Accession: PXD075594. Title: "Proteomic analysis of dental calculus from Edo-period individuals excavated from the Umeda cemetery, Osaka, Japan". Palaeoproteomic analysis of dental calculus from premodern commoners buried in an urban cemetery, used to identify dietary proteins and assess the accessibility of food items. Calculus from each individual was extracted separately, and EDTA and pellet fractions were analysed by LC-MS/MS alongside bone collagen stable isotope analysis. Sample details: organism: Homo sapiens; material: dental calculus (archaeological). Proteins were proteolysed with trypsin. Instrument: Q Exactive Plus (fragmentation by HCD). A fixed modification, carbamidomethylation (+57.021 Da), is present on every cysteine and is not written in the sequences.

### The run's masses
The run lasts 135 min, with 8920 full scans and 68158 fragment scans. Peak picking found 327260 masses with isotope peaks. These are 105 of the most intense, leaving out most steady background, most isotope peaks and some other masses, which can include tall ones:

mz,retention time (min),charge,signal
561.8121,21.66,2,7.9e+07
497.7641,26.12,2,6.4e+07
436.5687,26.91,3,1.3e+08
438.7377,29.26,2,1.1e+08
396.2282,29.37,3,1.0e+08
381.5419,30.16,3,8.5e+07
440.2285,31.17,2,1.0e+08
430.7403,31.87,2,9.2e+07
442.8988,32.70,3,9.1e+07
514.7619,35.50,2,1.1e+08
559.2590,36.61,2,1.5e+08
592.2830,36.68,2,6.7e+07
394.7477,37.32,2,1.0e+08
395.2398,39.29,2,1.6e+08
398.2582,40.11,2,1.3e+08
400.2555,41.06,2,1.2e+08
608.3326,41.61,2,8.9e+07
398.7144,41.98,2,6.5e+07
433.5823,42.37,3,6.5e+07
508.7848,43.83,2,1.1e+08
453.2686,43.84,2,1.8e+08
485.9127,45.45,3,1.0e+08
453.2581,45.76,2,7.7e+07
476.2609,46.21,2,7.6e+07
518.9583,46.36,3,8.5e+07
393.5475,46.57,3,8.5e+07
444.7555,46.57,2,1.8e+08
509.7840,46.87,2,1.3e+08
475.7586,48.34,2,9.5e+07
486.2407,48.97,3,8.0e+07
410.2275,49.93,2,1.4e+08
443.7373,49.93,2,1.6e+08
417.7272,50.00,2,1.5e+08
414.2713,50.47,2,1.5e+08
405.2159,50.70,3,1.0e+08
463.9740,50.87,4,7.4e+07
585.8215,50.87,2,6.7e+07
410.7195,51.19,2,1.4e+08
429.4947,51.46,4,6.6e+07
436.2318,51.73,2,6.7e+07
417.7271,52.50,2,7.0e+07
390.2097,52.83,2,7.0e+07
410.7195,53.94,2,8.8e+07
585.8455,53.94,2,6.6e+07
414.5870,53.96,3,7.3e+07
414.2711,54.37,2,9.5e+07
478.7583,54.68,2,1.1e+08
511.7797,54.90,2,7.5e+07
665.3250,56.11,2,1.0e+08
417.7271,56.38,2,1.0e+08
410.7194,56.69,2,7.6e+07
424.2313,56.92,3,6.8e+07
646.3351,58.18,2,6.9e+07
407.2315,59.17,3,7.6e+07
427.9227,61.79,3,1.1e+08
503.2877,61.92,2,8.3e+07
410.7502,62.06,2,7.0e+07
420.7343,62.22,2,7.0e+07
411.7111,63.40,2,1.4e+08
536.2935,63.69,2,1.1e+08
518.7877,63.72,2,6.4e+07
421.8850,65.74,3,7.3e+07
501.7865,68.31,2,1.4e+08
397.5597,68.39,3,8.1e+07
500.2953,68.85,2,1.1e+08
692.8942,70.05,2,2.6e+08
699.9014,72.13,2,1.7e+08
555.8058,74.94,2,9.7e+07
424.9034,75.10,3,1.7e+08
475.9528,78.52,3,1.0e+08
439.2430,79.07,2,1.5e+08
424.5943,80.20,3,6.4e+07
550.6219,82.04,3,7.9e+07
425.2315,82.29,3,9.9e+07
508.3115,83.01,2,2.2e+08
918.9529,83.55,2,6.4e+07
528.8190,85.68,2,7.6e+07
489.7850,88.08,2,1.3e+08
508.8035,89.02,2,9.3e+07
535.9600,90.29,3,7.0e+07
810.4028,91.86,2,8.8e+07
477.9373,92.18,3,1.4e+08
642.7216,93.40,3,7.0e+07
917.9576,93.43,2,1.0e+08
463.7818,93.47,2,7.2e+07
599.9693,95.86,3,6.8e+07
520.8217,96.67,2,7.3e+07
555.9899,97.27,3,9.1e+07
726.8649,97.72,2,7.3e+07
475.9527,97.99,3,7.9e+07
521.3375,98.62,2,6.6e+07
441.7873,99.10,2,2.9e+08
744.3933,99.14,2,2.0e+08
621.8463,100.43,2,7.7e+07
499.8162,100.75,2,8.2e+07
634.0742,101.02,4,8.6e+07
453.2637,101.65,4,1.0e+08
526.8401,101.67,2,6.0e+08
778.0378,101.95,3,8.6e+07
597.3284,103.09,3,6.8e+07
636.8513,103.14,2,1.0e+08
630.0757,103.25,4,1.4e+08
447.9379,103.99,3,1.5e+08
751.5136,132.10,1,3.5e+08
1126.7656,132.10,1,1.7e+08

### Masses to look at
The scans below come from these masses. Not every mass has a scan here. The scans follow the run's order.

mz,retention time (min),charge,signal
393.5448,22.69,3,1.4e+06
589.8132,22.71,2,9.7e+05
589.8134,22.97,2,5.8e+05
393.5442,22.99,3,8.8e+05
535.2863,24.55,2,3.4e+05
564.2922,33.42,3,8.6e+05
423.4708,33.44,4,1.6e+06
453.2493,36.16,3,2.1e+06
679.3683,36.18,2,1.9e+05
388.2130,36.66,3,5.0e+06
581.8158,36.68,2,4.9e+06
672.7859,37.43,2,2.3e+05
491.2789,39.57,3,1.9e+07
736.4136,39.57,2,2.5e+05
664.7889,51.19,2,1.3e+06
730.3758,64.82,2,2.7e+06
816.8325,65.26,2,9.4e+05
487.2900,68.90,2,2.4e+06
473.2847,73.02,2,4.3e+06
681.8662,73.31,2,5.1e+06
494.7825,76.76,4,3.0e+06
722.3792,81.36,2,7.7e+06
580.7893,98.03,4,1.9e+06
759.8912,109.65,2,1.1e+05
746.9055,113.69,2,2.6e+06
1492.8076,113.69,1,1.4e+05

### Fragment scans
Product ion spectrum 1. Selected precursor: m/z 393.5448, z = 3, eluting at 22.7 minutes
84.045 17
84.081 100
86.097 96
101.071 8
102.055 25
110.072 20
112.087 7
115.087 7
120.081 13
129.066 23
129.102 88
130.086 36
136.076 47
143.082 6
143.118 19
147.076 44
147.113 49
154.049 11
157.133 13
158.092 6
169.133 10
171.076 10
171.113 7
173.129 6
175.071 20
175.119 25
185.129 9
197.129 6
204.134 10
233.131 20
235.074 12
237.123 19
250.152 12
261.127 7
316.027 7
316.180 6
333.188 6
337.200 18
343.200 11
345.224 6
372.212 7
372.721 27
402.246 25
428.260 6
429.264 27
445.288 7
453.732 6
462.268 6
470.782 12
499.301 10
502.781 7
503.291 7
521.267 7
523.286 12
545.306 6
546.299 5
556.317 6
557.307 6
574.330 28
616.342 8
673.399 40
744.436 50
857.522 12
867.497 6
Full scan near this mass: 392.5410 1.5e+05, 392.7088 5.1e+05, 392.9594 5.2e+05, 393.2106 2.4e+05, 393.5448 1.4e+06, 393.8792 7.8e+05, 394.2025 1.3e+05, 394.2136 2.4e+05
Peak assignments:
147.11: y(1) +K
445.29: y(4) +RAA
574.33: y(5) +E
673.40: y(6) +V
337.20: y(6)(2+)
744.44: y(7) +A
372.72: y(7)(2+)
857.52: y(8) +L
429.26: y(8)(2+)
502.78: y(9)(2+) +M[Oxidation]
546.30: y(10)(2+) +S
175.07: b(2) +SS
129.10: y(1)-18
130.09: y(1)-17
428.26: y(4)-17
556.32: y(5)-18
557.31: y(5)-17
470.78: y(9)-64(2+)
147.08: a(2)
372.21: precursor-64(3+)
115.09: internal-AA-28
143.08: internal-AA
143.12: internal-AV-28
157.13: internal-LA-28
171.11: internal-AV
185.13: internal-LA
233.13: internal-M[Oxidation]L-28
235.07: internal-SM[Oxidation]
261.13: internal-M[Oxidation]L
84.05: E-18 immonium
84.08: K-17 immonium
86.10: L/I immonium
102.06: E immonium
112.09: R-17 immonium
Call: SSM[Oxidation]LAVERAAK
Probability correct: 99%

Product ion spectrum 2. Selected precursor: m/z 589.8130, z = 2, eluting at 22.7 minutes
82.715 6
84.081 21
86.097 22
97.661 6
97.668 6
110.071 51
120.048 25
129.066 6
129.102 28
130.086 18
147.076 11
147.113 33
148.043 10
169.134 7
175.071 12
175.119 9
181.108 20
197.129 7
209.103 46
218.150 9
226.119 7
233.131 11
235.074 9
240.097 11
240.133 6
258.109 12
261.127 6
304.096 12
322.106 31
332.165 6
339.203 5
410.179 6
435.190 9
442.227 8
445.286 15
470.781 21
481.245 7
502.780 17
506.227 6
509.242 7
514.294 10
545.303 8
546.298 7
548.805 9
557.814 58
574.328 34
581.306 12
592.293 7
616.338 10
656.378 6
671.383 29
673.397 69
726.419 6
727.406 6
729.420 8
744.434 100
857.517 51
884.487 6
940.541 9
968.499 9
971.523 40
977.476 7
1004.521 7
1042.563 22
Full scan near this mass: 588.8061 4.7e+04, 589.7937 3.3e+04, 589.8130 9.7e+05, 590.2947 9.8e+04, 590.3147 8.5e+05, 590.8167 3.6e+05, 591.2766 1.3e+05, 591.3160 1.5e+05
The same neutral mass as scan 1, at another charge and at about the same time. The peaks in common include that scan's y(1), y(4), y(5), y(6), y(7), y(8), y(9)(2+) and y(10)(2+).
Peak assignments:
147.11: y(1) +K
218.15: y(2) +A
445.29: y(4) +RA
574.33: y(5) +E
673.40: y(6) +V
744.43: y(7) +A
857.52: y(8) +L
502.78: y(9)(2+) +M[Oxidation]
546.30: y(10)(2+) +S
175.07: b(2) +SS
322.11: b(3) +M[Oxidation]
435.19: b(4) +L
506.23: b(5) +A
481.25: b(9)(2+)
129.10: y(1)-18
130.09: y(1)-17
656.38: y(6)-17
726.42: y(7)-18
727.41: y(7)-17
470.78: y(9)-64(2+)
514.29: y(10)-64(2+)
258.11: b(3)-64
304.10: b(3)-18
442.23: b(5)-64
147.08: a(2)
557.81: precursor-64(2+)
233.13: internal-M[Oxidation]L-28
235.07: internal-SM[Oxidation]
261.13: internal-M[Oxidation]L
332.17: internal-M[Oxidation]LA
84.08: K-17 immonium
86.10: L/I immonium
Call: SSM[Oxidation]LAVERAAK
Probability correct: 99%

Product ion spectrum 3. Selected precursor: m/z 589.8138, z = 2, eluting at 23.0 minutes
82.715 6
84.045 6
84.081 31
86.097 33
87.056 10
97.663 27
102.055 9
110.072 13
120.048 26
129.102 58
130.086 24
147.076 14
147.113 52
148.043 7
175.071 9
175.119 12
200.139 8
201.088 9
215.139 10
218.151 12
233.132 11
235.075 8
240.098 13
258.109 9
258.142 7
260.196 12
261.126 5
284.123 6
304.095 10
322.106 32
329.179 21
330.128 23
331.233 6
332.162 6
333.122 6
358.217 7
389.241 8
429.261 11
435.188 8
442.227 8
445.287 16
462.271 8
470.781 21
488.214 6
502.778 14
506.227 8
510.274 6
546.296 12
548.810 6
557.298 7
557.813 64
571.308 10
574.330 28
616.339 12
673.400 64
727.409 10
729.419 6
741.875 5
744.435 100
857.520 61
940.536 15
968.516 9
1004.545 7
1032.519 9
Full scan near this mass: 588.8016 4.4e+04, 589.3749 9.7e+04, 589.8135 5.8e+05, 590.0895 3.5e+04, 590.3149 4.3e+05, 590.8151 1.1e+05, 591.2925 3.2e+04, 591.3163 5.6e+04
The same neutral mass as scan 1, at another charge and at about the same time. The peaks in common include that scan's y(4), y(5), y(6), y(7), y(8), y(8)(2+), y(9)(2+) and y(10)(2+).
Peak assignments:
147.11: y(1) +K
218.15: y(2) +A
445.29: y(4) +RA
574.33: y(5) +E
673.40: y(6) +V
744.44: y(7) +A
857.52: y(8) +L
429.26: y(8)(2+)
1004.55: y(9) +M[Oxidation]
502.78: y(9)(2+)
546.30: y(10)(2+) +S
175.07: b(2) +SS
322.11: b(3) +M[Oxidation]
435.19: b(4) +L
506.23: b(5) +A
1032.52: b(10)
129.10: y(1)-18
130.09: y(1)-17
200.14: y(2)-18
557.30: y(5)-17
727.41: y(7)-17
470.78: y(9)-64(2+)
258.11: b(3)-64
304.10: b(3)-18
442.23: b(5)-64
488.21: b(5)-18
968.52: b(10)-64
147.08: a(2)
557.81: precursor-64(2+)
233.13: internal-M[Oxidation]L-28
235.08: internal-SM[Oxidation]
261.13: internal-M[Oxidation]L
332.16: internal-M[Oxidation]LA
84.05: E-18 immonium
84.08: K-17 immonium
86.10: L/I immonium
102.06: E immonium
Call: SSM[Oxidation]LAVERAAK
Probability correct: 99%

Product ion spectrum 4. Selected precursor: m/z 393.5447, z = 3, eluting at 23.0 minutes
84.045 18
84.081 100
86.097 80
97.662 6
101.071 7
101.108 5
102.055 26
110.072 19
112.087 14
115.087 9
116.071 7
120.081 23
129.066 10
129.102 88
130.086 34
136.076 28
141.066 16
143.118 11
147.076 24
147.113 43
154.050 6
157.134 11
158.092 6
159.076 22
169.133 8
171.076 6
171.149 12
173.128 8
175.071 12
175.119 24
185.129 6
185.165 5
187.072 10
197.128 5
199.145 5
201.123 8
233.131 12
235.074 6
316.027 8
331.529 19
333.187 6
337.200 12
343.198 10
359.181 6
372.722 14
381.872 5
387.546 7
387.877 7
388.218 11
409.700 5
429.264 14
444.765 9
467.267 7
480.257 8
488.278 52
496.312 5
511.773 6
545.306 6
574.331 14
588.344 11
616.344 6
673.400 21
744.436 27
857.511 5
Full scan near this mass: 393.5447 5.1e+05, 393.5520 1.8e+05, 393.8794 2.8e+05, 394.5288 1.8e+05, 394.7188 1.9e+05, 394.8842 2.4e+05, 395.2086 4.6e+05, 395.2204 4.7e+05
The same precursor as scan 1 and at about the same time. The peaks in common include scan 1's b(2), y(1), y(5), y(6), y(6)(2+), y(7), y(7)(2+) and y(8)(2+).
Peak assignments:
147.11: y(1) +K
574.33: y(5)
673.40: y(6) +V
337.20: y(6)(2+)
744.44: y(7) +A
372.72: y(7)(2+)
429.26: y(8)(2+) +L
175.07: b(2) +SS
129.10: y(1)-18
130.09: y(1)-17
201.12: y(2)-17
147.08: a(2)
84.05: E-18 immonium
84.08: K-17 immonium
86.10: L/I immonium
101.11: K immonium
102.06: E immonium
112.09: R-17 immonium
Call: SSM[Oxidation]LAVERAAK
Probability correct: 99%

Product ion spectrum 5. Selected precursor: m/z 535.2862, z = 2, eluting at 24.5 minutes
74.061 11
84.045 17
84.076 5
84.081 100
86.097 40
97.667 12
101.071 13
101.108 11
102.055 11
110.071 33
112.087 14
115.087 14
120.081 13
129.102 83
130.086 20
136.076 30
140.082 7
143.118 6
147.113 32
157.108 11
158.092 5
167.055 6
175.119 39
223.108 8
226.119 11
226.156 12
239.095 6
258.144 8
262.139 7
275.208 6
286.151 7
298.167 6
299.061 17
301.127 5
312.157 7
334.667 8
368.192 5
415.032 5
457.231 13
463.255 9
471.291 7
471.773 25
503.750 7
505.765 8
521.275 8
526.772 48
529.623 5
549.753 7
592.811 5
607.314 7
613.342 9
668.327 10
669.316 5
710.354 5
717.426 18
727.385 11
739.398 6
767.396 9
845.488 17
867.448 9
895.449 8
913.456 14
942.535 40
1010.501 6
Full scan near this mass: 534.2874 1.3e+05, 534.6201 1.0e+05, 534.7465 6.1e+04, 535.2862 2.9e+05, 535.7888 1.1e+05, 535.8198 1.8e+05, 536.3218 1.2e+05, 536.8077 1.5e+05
Peak assignments:
175.12: y(1) +R
613.34: y(5)
727.39: y(6) +N
913.46: y(7) +W
457.23: b(3) +RWN
668.33: b(5) +PN
334.67: b(5)(2+)
767.40: b(6) +V
895.45: b(7) +Q
157.11: y(1)-18
158.09: y(1)-17
286.15: y(2)-17
710.35: y(6)-17
739.40: a(6)
526.77: precursor-17(2+)
84.05: Q-17 immonium
101.07: Q immonium
112.09: R-17 immonium
Call: RWNPNVQR
Probability correct: 99%

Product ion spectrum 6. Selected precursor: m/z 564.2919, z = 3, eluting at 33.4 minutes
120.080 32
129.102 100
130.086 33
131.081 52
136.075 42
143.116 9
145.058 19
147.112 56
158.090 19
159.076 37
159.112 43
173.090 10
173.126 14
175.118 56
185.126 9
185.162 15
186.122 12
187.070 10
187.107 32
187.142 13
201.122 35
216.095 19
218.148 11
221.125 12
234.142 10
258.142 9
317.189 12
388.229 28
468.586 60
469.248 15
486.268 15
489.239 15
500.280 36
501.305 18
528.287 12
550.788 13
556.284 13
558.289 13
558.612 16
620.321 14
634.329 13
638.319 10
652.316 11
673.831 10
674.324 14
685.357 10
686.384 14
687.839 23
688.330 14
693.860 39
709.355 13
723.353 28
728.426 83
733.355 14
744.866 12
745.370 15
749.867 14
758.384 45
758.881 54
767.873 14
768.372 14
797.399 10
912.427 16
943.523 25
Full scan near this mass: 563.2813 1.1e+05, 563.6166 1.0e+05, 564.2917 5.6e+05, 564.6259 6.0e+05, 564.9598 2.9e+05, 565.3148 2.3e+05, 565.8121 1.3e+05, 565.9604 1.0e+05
Peak assignments:
175.12: y(1) +R
317.19: y(3) +AA
388.23: y(4) +A
501.31: y(5) +L
686.38: y(7) +GQ
486.27: y(9)(2+) +RE
550.79: y(10)(2+) +E
468.59: y(12)(3+) +FR
159.08: b(2) +SA
652.32: b(11)(2+)
687.84: b(12)(2+) +A
723.35: b(13)(2+) +A
758.88: b(14)(2+) +A
158.09: y(1)-17
620.32: y(11)-17(2+)
693.86: y(12)-17(2+)
758.38: y(13)-17(2+)
749.87: b(14)-18(2+)
131.08: a(2)
558.29: precursor-18(3+)
558.61: precursor-17(3+)
120.08: F immonium
Call: SAEFREREGQLAAAR
Probability correct: 99%

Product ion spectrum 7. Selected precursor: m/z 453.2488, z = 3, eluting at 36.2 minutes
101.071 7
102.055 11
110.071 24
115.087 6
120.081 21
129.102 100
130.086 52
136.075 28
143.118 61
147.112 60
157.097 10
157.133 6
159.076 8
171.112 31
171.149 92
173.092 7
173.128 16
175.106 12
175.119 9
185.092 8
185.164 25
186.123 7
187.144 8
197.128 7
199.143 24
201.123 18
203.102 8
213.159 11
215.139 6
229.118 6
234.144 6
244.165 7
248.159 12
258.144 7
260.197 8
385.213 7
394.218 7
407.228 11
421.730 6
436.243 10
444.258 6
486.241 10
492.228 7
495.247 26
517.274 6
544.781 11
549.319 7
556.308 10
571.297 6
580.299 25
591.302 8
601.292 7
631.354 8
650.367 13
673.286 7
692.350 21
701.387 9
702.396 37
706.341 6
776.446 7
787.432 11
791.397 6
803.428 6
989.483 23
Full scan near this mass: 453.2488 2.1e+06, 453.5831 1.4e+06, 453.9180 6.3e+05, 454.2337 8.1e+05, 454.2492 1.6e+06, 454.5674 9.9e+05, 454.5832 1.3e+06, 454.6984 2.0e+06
Peak assignments:
147.11: y(1) +K
248.16: y(2) +T
175.11: y(3)(2+) +T
436.24: y(4) +S
549.32: y(5) +I
650.37: y(6) +T
787.43: y(7) +H
394.22: y(7)(2+)
989.48: y(9) +SD
495.25: y(9)(2+)
544.78: y(10)(2+) +V
580.30: y(11)(2+) +A
199.14: b(2) +VV
571.30: b(6)
129.10: y(1)-18
130.09: y(1)-17
385.21: y(7)-18(2+)
486.24: y(9)-18(2+)
791.40: b(8)-18
171.15: a(2)
143.12: internal-VA-28
171.11: internal-VA
173.13: internal-IS-28
185.09: internal-TT-18
187.14: internal-TI-28
197.13: internal-TI-18
201.12: internal-IS
203.10: internal-TT
215.14: internal-TI
258.14: internal-AVS
110.07: H immonium
Call: VVAVSDHTISTTK
Probability correct: 99%

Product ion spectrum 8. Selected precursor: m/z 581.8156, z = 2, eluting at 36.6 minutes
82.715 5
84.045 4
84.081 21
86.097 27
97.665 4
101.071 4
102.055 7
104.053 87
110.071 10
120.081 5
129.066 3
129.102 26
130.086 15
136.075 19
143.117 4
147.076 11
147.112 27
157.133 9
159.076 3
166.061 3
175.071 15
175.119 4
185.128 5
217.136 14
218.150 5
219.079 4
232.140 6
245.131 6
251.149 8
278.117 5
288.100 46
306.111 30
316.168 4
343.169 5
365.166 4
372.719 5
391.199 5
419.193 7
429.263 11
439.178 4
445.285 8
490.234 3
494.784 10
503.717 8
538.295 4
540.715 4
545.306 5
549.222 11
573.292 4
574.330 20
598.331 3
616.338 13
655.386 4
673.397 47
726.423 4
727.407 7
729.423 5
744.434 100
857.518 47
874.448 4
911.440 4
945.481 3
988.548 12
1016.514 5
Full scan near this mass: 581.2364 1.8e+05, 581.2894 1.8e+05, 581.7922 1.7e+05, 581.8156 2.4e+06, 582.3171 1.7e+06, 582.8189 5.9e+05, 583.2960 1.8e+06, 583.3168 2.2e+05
Compared with scan 2, the neutral mass is about 15.99 Da lighter. The peaks in common include that scan's b(2), y(1), y(2), y(4), y(5), y(6), y(7) and y(8). Shifted by that mass, divided by the ion's charge: scan 2's b(3) to 306.11, b(4) to 419.19, b(5) to 490.23, y(9)(2+) to 494.78, y(10)(2+) to 538.30.
Peak assignments:
147.11: y(1) +K
218.15: y(2) +A
445.29: y(4) +RA
574.33: y(5) +E
673.40: y(6) +V
744.43: y(7) +A
372.72: y(7)(2+)
857.52: y(8) +L
429.26: y(8)(2+)
988.55: y(9) +M
494.78: y(9)(2+)
538.30: y(10)(2+) +S
175.07: b(2) +SS
306.11: b(3) +M
419.19: b(4) +L
490.23: b(5) +A
874.45: b(8) +VER
945.48: b(9) +A
1016.51: b(10) +A
129.10: y(1)-18
130.09: y(1)-17
655.39: y(6)-18
726.42: y(7)-18
727.41: y(7)-17
288.10: b(3)-18
147.08: a(2)
278.12: a(3)
391.20: a(4)
157.13: internal-LA-28
185.13: internal-LA
217.14: internal-ML-28
219.08: internal-SM
245.13: internal-ML
316.17: internal-MLA
84.05: E-18 immonium
84.08: K-17 immonium
86.10: L/I immonium
102.06: E immonium
104.05: M immonium
Call: SSMLAVERAAK
Probability correct: 99%

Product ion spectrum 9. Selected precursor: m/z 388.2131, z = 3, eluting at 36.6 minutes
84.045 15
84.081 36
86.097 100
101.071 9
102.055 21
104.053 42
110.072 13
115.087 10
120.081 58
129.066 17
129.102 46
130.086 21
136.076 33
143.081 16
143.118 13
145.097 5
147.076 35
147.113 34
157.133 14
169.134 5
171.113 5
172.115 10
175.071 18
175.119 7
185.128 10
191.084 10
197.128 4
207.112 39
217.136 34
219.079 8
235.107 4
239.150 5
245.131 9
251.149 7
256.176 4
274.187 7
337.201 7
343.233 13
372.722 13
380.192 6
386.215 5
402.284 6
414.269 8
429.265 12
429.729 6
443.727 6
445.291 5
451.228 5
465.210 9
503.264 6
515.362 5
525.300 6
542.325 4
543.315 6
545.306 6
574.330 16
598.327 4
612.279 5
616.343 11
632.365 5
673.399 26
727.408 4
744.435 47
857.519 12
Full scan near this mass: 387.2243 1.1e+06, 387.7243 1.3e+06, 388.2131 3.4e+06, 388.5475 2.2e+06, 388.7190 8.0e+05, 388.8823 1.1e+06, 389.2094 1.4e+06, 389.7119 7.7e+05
Same neutral mass as scan 8, in a different charge state and at about the same time. Recurring here: scan 8's y(1), y(4), y(5), y(6), y(7), y(7)(2+), y(8) and y(8)(2+).
Peak assignments:
147.11: y(1) +K
145.10: y(3)(2+) +AA
445.29: y(4) +R
574.33: y(5) +E
673.40: y(6) +V
337.20: y(6)(2+)
744.44: y(7) +A
372.72: y(7)(2+)
857.52: y(8) +L
429.27: y(8)(2+)
175.07: b(2) +SS
129.10: y(1)-18
130.09: y(1)-17
727.41: y(7)-17
147.08: a(2)
115.09: internal-AA-28
143.08: internal-AA
143.12: internal-AV-28
157.13: internal-LA-28
171.11: internal-AV
185.13: internal-LA
191.08: internal-SM-28
217.14: internal-ML-28
219.08: internal-SM
245.13: internal-ML
84.05: E-18 immonium
84.08: K-17 immonium
86.10: L/I immonium
102.06: E immonium
104.05: M immonium
Call: SSMLAVERAAK
Probability correct: 99%

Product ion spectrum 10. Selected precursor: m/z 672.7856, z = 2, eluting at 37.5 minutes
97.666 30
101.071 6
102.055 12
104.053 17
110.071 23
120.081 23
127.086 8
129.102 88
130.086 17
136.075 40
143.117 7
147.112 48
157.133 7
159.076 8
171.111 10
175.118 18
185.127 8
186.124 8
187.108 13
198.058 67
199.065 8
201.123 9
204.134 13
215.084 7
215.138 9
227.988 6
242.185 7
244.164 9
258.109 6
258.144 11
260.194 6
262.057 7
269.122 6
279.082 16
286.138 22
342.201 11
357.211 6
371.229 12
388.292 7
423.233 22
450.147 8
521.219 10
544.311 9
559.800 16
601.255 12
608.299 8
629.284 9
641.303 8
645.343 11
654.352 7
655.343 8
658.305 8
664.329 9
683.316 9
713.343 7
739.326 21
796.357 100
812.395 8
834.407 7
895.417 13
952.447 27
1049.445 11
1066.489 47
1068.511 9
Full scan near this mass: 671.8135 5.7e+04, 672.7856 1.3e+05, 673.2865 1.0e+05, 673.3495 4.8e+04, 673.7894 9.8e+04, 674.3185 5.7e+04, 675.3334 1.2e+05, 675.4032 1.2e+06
Peak assignments:
175.12: y(1) +R
423.23: y(3) +FT
796.36: y(8)
895.42: y(9) +V
952.45: y(10) +G
1066.49: y(11) +N
279.08: b(2) +MM[Oxidation]
450.15: b(4) +NG
215.08: b(2)-64
104.05: M immonium
120.08: F immonium
Call: MM[Oxidation]NGVGGSGDFTR
Probability correct: 80%
Close rivals: M[Oxidation]MNGVGGSGDFTR [20%]

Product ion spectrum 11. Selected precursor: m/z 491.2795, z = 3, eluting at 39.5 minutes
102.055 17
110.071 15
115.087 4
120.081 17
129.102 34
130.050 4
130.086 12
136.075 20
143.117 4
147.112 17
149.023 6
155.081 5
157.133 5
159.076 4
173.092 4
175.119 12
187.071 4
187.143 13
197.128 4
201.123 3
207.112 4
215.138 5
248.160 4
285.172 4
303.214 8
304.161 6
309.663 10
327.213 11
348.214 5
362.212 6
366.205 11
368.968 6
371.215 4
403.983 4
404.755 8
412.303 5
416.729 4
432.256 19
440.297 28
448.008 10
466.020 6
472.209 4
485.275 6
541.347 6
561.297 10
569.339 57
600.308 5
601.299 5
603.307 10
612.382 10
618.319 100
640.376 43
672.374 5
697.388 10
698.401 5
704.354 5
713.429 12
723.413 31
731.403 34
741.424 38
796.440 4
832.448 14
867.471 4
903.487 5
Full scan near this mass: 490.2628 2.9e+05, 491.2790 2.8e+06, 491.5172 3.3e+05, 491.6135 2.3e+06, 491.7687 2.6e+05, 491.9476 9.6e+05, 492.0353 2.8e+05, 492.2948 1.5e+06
Peak assignments:
147.11: y(1) +K
303.21: y(2) +R
432.26: y(3) +E
561.30: y(4) +E
618.32: y(5) +G
309.66: y(5)(2+)
731.40: y(6) +L
366.21: y(6)(2+)
832.45: y(7) +T
416.73: y(7)(2+)
903.49: y(8) +A
327.21: b(3) +RAV
440.30: b(4) +L
569.34: b(5) +E
285.17: b(5)(2+)
640.38: b(6) +A
741.42: b(7) +T
371.22: b(7)(2+)
129.10: y(1)-18
130.09: y(1)-17
600.31: y(5)-18
723.41: b(7)-18
362.21: b(7)-18(2+)
412.30: a(4)
541.35: a(5)
612.38: a(6)
713.43: a(7)
485.28: precursor-18(3+)
155.08: internal-AT-18
159.08: internal-GE-28
173.09: internal-AT
187.07: internal-GE
187.14: internal-TL-28
197.13: internal-TL-18
215.14: internal-TL
102.06: E immonium
Call: RAVLEATLGEERK
Probability correct: 99%

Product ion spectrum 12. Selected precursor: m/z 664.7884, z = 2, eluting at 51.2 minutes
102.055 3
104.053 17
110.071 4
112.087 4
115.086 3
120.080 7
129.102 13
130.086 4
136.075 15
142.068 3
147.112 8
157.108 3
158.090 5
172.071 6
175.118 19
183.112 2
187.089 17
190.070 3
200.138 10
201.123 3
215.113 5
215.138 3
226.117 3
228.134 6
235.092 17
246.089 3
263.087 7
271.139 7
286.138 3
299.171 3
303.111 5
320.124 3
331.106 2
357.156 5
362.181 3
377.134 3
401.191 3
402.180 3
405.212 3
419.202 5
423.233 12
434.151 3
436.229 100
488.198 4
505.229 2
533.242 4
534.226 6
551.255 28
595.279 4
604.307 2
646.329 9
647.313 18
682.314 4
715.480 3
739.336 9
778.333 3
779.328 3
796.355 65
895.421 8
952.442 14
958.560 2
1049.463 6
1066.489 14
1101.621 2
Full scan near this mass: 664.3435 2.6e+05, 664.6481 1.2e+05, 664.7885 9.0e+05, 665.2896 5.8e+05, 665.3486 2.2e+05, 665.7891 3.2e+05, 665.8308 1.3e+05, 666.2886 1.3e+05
Peak assignments:
175.12: y(1) +R
423.23: y(3) +FT
595.28: y(5) +GD
682.31: y(6) +S
739.34: y(7) +G
796.36: y(8) +G
895.42: y(9) +V
952.44: y(10) +G
1066.49: y(11) +N
263.09: b(2) +MM
377.13: b(3) +N
434.15: b(4) +G
157.11: y(1)-18
158.09: y(1)-17
778.33: y(8)-18
779.33: y(8)-17
1049.46: y(11)-17
235.09: a(2)
271.14: internal-NGV
303.11: internal-MNG
320.12: internal-GDF
402.18: internal-MNGV
104.05: M immonium
112.09: R-17 immonium
120.08: F immonium
Call: MMNGVGGSGDFTR
Probability correct: 99%

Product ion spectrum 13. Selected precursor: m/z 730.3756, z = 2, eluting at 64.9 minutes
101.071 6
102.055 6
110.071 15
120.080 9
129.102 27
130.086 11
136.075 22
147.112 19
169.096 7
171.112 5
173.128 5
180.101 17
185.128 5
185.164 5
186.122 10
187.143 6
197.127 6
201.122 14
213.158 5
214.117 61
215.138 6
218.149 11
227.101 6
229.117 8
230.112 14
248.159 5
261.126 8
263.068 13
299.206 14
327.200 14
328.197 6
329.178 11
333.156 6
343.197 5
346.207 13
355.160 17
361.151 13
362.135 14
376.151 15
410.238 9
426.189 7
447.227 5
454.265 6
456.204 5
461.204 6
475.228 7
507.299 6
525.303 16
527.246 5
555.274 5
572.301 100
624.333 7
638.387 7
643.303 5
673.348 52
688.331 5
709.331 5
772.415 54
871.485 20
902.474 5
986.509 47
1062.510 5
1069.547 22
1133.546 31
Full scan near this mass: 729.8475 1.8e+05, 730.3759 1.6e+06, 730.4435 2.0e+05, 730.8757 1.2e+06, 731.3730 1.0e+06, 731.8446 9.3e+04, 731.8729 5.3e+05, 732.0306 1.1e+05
Peak assignments:
147.11: y(1) +K
218.15: y(2) +A
346.21: y(3) +Q
572.30: y(5) +PE
673.35: y(6) +T
772.42: y(7) +V
871.49: y(8) +V
986.51: y(9) +D
1133.55: y(10) +M[Oxidation]
214.12: b(3) +GGV
327.20: b(4) +I
688.33: b(7) +M[Oxidation]DV
129.10: y(1)-18
130.09: y(1)-17
201.12: y(2)-17
328.20: y(3)-18
329.18: y(3)-17
555.27: y(5)-17
1069.55: y(10)-64
410.24: b(5)-64
624.33: b(7)-64
186.12: a(3)
299.21: a(4)
185.16: internal-VI-28
213.16: internal-VI
227.10: internal-PE
261.13: internal-IM[Oxidation]
263.07: internal-M[Oxidation]D
355.16: internal-PEQ
362.14: internal-M[Oxidation]DV
376.15: internal-IM[Oxidation]D
456.20: internal-TPEQ
461.20: internal-M[Oxidation]DVV
101.07: Q immonium
102.06: E immonium
Call: GGVIM[Oxidation]DVVTPEQAK
Probability correct: 99%

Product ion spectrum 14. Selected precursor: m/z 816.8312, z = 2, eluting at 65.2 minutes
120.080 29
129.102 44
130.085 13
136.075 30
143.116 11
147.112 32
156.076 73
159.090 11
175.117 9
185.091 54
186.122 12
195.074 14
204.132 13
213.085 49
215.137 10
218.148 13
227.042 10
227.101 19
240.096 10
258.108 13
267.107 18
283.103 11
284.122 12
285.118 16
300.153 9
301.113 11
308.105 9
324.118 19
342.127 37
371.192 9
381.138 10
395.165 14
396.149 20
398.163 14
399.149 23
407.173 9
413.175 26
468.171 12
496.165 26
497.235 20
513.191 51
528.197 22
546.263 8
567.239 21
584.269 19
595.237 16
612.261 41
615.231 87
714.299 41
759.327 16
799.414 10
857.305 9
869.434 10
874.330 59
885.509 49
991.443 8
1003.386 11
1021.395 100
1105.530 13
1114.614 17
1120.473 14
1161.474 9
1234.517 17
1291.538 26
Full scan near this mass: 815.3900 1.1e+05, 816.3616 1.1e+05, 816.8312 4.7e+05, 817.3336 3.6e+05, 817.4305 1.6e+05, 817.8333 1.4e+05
Peak assignments:
156.08: y(1) +H
285.12: y(2) +E
413.18: y(3) +Q
528.20: y(4) +D
615.23: y(5) +S
714.30: y(6) +V
874.33: y(7) +C
1021.40: y(8) +F
1120.47: y(9) +V
1234.52: y(10) +N
1291.54: y(11) +G
213.09: b(2) +DP
342.13: b(3) +E
399.15: b(4) +G
513.19: b(5) +N
612.26: b(6) +V
759.33: b(7) +F
267.11: y(2)-18
395.17: y(3)-18
396.15: y(3)-17
857.31: y(7)-17
1003.39: y(8)-18
195.07: b(2)-18
324.12: b(3)-18
381.14: b(4)-18
496.17: b(5)-17
595.24: b(6)-17
185.09: a(2)
227.10: internal-PE
240.10: internal-QE-18
258.11: internal-QE
283.10: internal-EGN-18
284.12: internal-PEG
301.11: internal-EGN
308.11: internal-FC
398.16: internal-PEGN
407.17: internal-VFC
497.24: internal-PEGNV
120.08: F immonium
Call: DPEGNVFCVSDQEH
Probability correct: 99%

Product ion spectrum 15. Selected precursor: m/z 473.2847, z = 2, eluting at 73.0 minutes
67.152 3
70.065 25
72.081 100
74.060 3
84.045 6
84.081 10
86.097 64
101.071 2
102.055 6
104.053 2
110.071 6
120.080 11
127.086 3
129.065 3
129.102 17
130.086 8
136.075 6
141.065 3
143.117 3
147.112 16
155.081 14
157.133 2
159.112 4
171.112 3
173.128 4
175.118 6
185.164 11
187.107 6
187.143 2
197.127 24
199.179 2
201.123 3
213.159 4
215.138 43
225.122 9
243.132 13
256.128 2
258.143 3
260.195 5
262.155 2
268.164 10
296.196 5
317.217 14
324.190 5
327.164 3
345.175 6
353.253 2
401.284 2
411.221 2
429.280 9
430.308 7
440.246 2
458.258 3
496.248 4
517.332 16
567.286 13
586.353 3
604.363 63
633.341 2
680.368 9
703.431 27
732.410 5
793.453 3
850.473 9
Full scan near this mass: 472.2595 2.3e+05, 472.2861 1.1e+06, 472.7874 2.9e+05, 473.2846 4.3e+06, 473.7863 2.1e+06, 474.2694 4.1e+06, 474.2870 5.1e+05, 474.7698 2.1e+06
Peak assignments:
147.11: y(1) +K
260.20: y(2) +L
317.22: y(3) +G
517.33: y(5) +SL
604.36: y(6) +S
703.43: y(7) +V
243.13: b(2) +EL
129.10: y(1)-18
130.09: y(1)-17
586.35: y(6)-18
225.12: b(2)-18
324.19: b(3)-18
411.22: b(4)-18
102.06: a(1)
215.14: a(2)
143.12: internal-LG-28
159.11: internal-VS-28
171.11: internal-LG
173.13: internal-SL-28
185.16: internal-LV-28
187.11: internal-VS
201.12: internal-SL
213.16: internal-LV
258.14: internal-SLG
345.18: internal-SSLG
72.08: V immonium
84.05: E-18 immonium
84.08: K-17 immonium
86.10: L/I immonium
Call: ELVSSLGLK
Probability correct: 99%

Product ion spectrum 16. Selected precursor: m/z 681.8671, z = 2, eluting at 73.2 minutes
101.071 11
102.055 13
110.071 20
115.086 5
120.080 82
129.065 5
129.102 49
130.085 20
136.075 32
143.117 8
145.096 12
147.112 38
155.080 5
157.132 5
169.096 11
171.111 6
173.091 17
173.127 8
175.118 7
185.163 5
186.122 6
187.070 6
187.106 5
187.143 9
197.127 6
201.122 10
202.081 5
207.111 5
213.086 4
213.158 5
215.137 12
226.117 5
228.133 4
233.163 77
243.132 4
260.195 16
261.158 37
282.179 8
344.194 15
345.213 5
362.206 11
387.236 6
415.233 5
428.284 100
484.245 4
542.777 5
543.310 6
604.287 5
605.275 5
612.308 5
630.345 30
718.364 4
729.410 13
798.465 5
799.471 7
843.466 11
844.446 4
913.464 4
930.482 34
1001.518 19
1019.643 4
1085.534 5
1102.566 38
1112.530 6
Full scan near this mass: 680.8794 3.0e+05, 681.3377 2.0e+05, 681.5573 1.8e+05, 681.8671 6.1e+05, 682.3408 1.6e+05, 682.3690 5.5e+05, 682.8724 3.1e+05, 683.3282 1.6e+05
Peak assignments:
147.11: y(1) +K
260.20: y(2) +L
428.28: y(4) +PA
543.31: y(5) +D
630.35: y(6) +S
729.41: y(7) +V
930.48: y(9) +SN
1001.52: y(10) +A
1102.57: y(11) +T
261.16: b(2) +FL
362.21: b(3) +T
129.10: y(1)-18
130.09: y(1)-17
913.46: y(9)-17
542.78: y(11)-18(2+)
344.19: b(3)-18
415.23: b(4)-18
233.16: a(2)
145.10: internal-TA-28
155.08: internal-TA-18
169.10: internal-PA
173.09: internal-TA
187.11: internal-VS
187.14: internal-LT-28
197.13: internal-LT-18
202.08: internal-SN
213.09: internal-DP
215.14: internal-LT
282.18: internal-PAL
120.08: F immonium
Call: FLTASNVSDPALK
Probability correct: 99%

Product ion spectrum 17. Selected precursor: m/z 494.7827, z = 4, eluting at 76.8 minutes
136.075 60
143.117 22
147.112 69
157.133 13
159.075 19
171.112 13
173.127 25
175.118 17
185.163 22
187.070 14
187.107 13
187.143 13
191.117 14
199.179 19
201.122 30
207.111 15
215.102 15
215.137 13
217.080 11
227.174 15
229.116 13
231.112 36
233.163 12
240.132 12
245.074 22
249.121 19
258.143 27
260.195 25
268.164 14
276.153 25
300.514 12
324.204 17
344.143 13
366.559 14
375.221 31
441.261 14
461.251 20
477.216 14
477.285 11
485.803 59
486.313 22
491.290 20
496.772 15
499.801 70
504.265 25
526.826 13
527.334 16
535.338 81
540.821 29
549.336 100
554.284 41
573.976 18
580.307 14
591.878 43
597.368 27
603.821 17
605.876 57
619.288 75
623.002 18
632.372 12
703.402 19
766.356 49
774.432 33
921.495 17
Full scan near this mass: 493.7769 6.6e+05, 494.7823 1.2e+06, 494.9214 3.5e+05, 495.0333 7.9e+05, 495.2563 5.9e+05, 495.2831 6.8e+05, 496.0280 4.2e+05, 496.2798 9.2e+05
Peak assignments:
147.11: y(1) +K
276.15: y(2) +E
375.22: y(3) +V
504.27: y(4) +E
619.29: y(5) +D
766.36: y(6) +F
300.51: b(7)(3+)
499.80: b(8)(2+) +V
549.34: b(9)(2+) +V
366.56: b(9)(3+)
605.88: b(10)(2+) +L
258.14: y(2)-18
441.26: b(7)-18(2+)
491.29: b(8)-17(2+)
540.82: b(9)-17(2+)
597.37: b(10)-17(2+)
344.14: internal-DEV
Call: VRRRPFSVVLFDEVEK
Probability correct: 99%

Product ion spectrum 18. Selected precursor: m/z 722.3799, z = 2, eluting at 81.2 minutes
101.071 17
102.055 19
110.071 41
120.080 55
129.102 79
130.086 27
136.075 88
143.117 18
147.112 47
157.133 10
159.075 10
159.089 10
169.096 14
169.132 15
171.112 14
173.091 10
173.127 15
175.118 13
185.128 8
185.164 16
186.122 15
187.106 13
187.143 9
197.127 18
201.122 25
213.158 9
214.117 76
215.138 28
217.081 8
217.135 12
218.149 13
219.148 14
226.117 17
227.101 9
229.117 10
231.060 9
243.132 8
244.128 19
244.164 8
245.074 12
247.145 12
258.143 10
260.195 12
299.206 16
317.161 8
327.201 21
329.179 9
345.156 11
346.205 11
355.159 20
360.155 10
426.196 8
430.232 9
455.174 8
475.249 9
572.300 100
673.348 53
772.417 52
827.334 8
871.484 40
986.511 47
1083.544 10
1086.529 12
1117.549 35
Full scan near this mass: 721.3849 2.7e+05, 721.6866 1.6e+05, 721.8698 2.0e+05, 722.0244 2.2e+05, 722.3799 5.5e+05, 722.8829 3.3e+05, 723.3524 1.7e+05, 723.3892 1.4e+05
Compared with scan 13, the neutral mass is about 15.99 Da lighter. Recurring here: that scan's y(1), y(2), y(3), y(5), y(6), y(7), y(8) and y(9). Moved by the same mass: scan 13's y(10) to 1117.55.
Peak assignments:
147.11: y(1) +K
218.15: y(2) +A
346.21: y(3) +Q
475.25: y(4) +E
572.30: y(5) +P
673.35: y(6) +T
772.42: y(7) +V
871.48: y(8) +V
986.51: y(9) +D
1117.55: y(10) +M
214.12: b(3) +GGV
327.20: b(4) +I
129.10: y(1)-18
130.09: y(1)-17
201.12: y(2)-17
329.18: y(3)-17
186.12: a(3)
299.21: a(4)
185.16: internal-VI-28
213.16: internal-VI
227.10: internal-PE
355.16: internal-PEQ
360.16: internal-IMD
426.20: internal-PEQA
101.07: Q immonium
102.06: E immonium
Call: GGVIMDVVTPEQAK
Probability correct: 99%

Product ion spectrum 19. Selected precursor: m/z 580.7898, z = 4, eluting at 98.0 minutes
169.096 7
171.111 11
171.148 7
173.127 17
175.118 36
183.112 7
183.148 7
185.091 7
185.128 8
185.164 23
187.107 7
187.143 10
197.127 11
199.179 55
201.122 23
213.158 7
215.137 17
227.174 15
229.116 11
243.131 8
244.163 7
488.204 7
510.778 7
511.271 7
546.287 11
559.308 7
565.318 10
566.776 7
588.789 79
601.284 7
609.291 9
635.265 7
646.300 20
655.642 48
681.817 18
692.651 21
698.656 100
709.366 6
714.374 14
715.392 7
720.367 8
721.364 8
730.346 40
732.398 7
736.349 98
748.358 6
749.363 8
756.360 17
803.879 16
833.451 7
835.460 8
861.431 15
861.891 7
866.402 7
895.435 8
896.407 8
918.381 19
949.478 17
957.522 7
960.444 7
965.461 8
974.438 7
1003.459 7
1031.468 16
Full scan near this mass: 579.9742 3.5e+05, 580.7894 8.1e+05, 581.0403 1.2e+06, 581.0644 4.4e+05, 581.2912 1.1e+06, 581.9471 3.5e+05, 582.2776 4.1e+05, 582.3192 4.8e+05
Peak assignments:
175.12: y(1) +R
609.29: y(5)
756.36: y(6) +F
588.79: y(9)(2+) +TYR
646.30: y(10)(2+) +D
681.82: y(11)(2+) +A
730.35: y(12)(2+) +P
803.88: y(13)(2+) +F
655.64: y(16)(3+) +SRD
698.66: y(17)(3+) +E
736.35: y(18)(3+) +L
227.17: b(2) +IL
714.37: b(6)
861.43: b(7) +F
965.46: b(16)(2+)
895.44: y(7)-17
974.44: y(16)-17(2+)
199.18: a(2)
169.10: internal-PA
215.14: internal-LE-28
243.13: internal-LE
488.20: internal-ESRD
Call: ILESRDFPADTYRFFASER
Probability correct: 99%

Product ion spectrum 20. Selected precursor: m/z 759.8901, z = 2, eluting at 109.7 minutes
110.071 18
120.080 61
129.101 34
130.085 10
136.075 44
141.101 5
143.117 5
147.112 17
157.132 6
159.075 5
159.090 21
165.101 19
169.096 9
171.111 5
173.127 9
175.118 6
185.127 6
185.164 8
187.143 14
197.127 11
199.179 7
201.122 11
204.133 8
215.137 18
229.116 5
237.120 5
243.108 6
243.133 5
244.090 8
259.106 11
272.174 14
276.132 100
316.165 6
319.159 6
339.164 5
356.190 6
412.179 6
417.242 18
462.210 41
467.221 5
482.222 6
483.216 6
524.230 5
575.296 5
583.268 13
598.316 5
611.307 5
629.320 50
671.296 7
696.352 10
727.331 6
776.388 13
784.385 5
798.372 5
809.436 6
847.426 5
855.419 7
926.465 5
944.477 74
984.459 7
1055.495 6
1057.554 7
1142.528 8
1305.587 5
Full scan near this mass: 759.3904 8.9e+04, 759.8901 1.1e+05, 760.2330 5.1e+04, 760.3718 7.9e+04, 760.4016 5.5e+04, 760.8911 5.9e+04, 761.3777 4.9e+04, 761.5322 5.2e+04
Peak assignments:
147.11: y(1) +K
417.24: y(4) +AQA
629.32: y(6) +PD
776.39: y(7) +F
847.43: y(8) +A
944.48: y(9) +P
1057.55: y(10) +I
276.13: b(2) +FQ
462.21: b(3) +W
575.30: b(4) +I
129.10: y(1)-18
130.09: y(1)-17
201.12: y(2)-17
611.31: y(6)-18
926.47: y(9)-18
259.11: b(2)-17
141.10: internal-PA-28
169.10: internal-PA
316.17: internal-PAF
412.18: internal-PDAQ
483.22: internal-PDAQA
120.08: F immonium
159.09: W immonium
Call: FQWIPAFPDAQAK
Probability correct: 99%

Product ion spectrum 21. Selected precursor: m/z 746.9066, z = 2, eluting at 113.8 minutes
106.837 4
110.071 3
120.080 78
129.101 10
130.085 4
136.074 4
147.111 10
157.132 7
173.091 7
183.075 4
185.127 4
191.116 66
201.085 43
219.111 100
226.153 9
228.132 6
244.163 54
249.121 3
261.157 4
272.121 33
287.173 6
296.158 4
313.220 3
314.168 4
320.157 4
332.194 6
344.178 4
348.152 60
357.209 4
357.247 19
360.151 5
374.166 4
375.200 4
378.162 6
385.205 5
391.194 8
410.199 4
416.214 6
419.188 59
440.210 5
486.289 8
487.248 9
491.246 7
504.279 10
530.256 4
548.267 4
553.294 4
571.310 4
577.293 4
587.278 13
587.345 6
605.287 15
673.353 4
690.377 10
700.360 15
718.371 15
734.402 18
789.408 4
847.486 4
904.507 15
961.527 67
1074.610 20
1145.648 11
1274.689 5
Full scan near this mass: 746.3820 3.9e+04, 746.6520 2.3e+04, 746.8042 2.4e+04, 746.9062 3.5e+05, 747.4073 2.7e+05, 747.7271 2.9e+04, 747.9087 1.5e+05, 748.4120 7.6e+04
Peak assignments:
147.11: y(1) +K
244.16: y(2) +P
357.25: y(3) +L
486.29: y(4) +E
734.40: y(6) +FT
847.49: y(7) +I
904.51: y(8) +G
961.53: y(9) +G
1074.61: y(10) +I
1145.65: y(11) +A
1274.69: y(12) +E
219.11: b(2) +FA
348.15: b(3) +E
419.19: b(4) +A
129.10: y(1)-18
130.09: y(1)-17
226.15: y(2)-18
191.12: a(2)
320.16: a(3)
391.19: a(4)
157.13: internal-AI-28
173.09: internal-AE-28
183.08: internal-AE-18
185.13: internal-AI
201.09: internal-AE
228.13: internal-IGG
249.12: internal-FT
261.16: internal-IF
272.12: internal-AEA
296.16: internal-EAI-18
314.17: internal-EAI
344.18: internal-TEL
360.15: internal-FTE-18
375.20: internal-GGIF
378.16: internal-FTE
385.21: internal-AEAI
491.25: internal-IFTE
120.08: F immonium
Call: FAEAIGGIFTELPK
Probability correct: 99%

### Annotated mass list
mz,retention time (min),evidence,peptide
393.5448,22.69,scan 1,SSM[Oxidation]LAVERAAK
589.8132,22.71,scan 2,SSM[Oxidation]LAVERAAK
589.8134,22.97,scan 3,SSM[Oxidation]LAVERAAK
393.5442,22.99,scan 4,SSM[Oxidation]LAVERAAK
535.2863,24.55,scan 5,RWNPNVQR
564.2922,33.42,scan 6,SAEFREREGQLAAAR
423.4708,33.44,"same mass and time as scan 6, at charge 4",SAEFREREGQLAAAR
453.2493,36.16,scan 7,VVAVSDHTISTTK
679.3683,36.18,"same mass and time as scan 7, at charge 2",VVAVSDHTISTTK
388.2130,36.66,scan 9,SSMLAVERAAK
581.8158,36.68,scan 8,SSMLAVERAAK
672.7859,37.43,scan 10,MM[Oxidation]NGVGGSGDFTR (site uncertain)
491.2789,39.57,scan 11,RAVLEATLGEERK
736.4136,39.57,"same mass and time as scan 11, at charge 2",RAVLEATLGEERK
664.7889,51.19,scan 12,MMNGVGGSGDFTR
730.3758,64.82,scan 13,GGVIM[Oxidation]DVVTPEQAK
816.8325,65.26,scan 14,DPEGNVFCVSDQEH
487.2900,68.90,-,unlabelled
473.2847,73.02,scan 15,ELVSSLGLK
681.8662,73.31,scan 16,FLTASNVSDPALK
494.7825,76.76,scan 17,VRRRPFSVVLFDEVEK
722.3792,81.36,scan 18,GGVIMDVVTPEQAK
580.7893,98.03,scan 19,ILESRDFPADTYRFFASER
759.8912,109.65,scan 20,FQWIPAFPDAQAK
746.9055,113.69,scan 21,FAEAIGGIFTELPK
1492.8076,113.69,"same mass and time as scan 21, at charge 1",FAEAIGGIFTELPK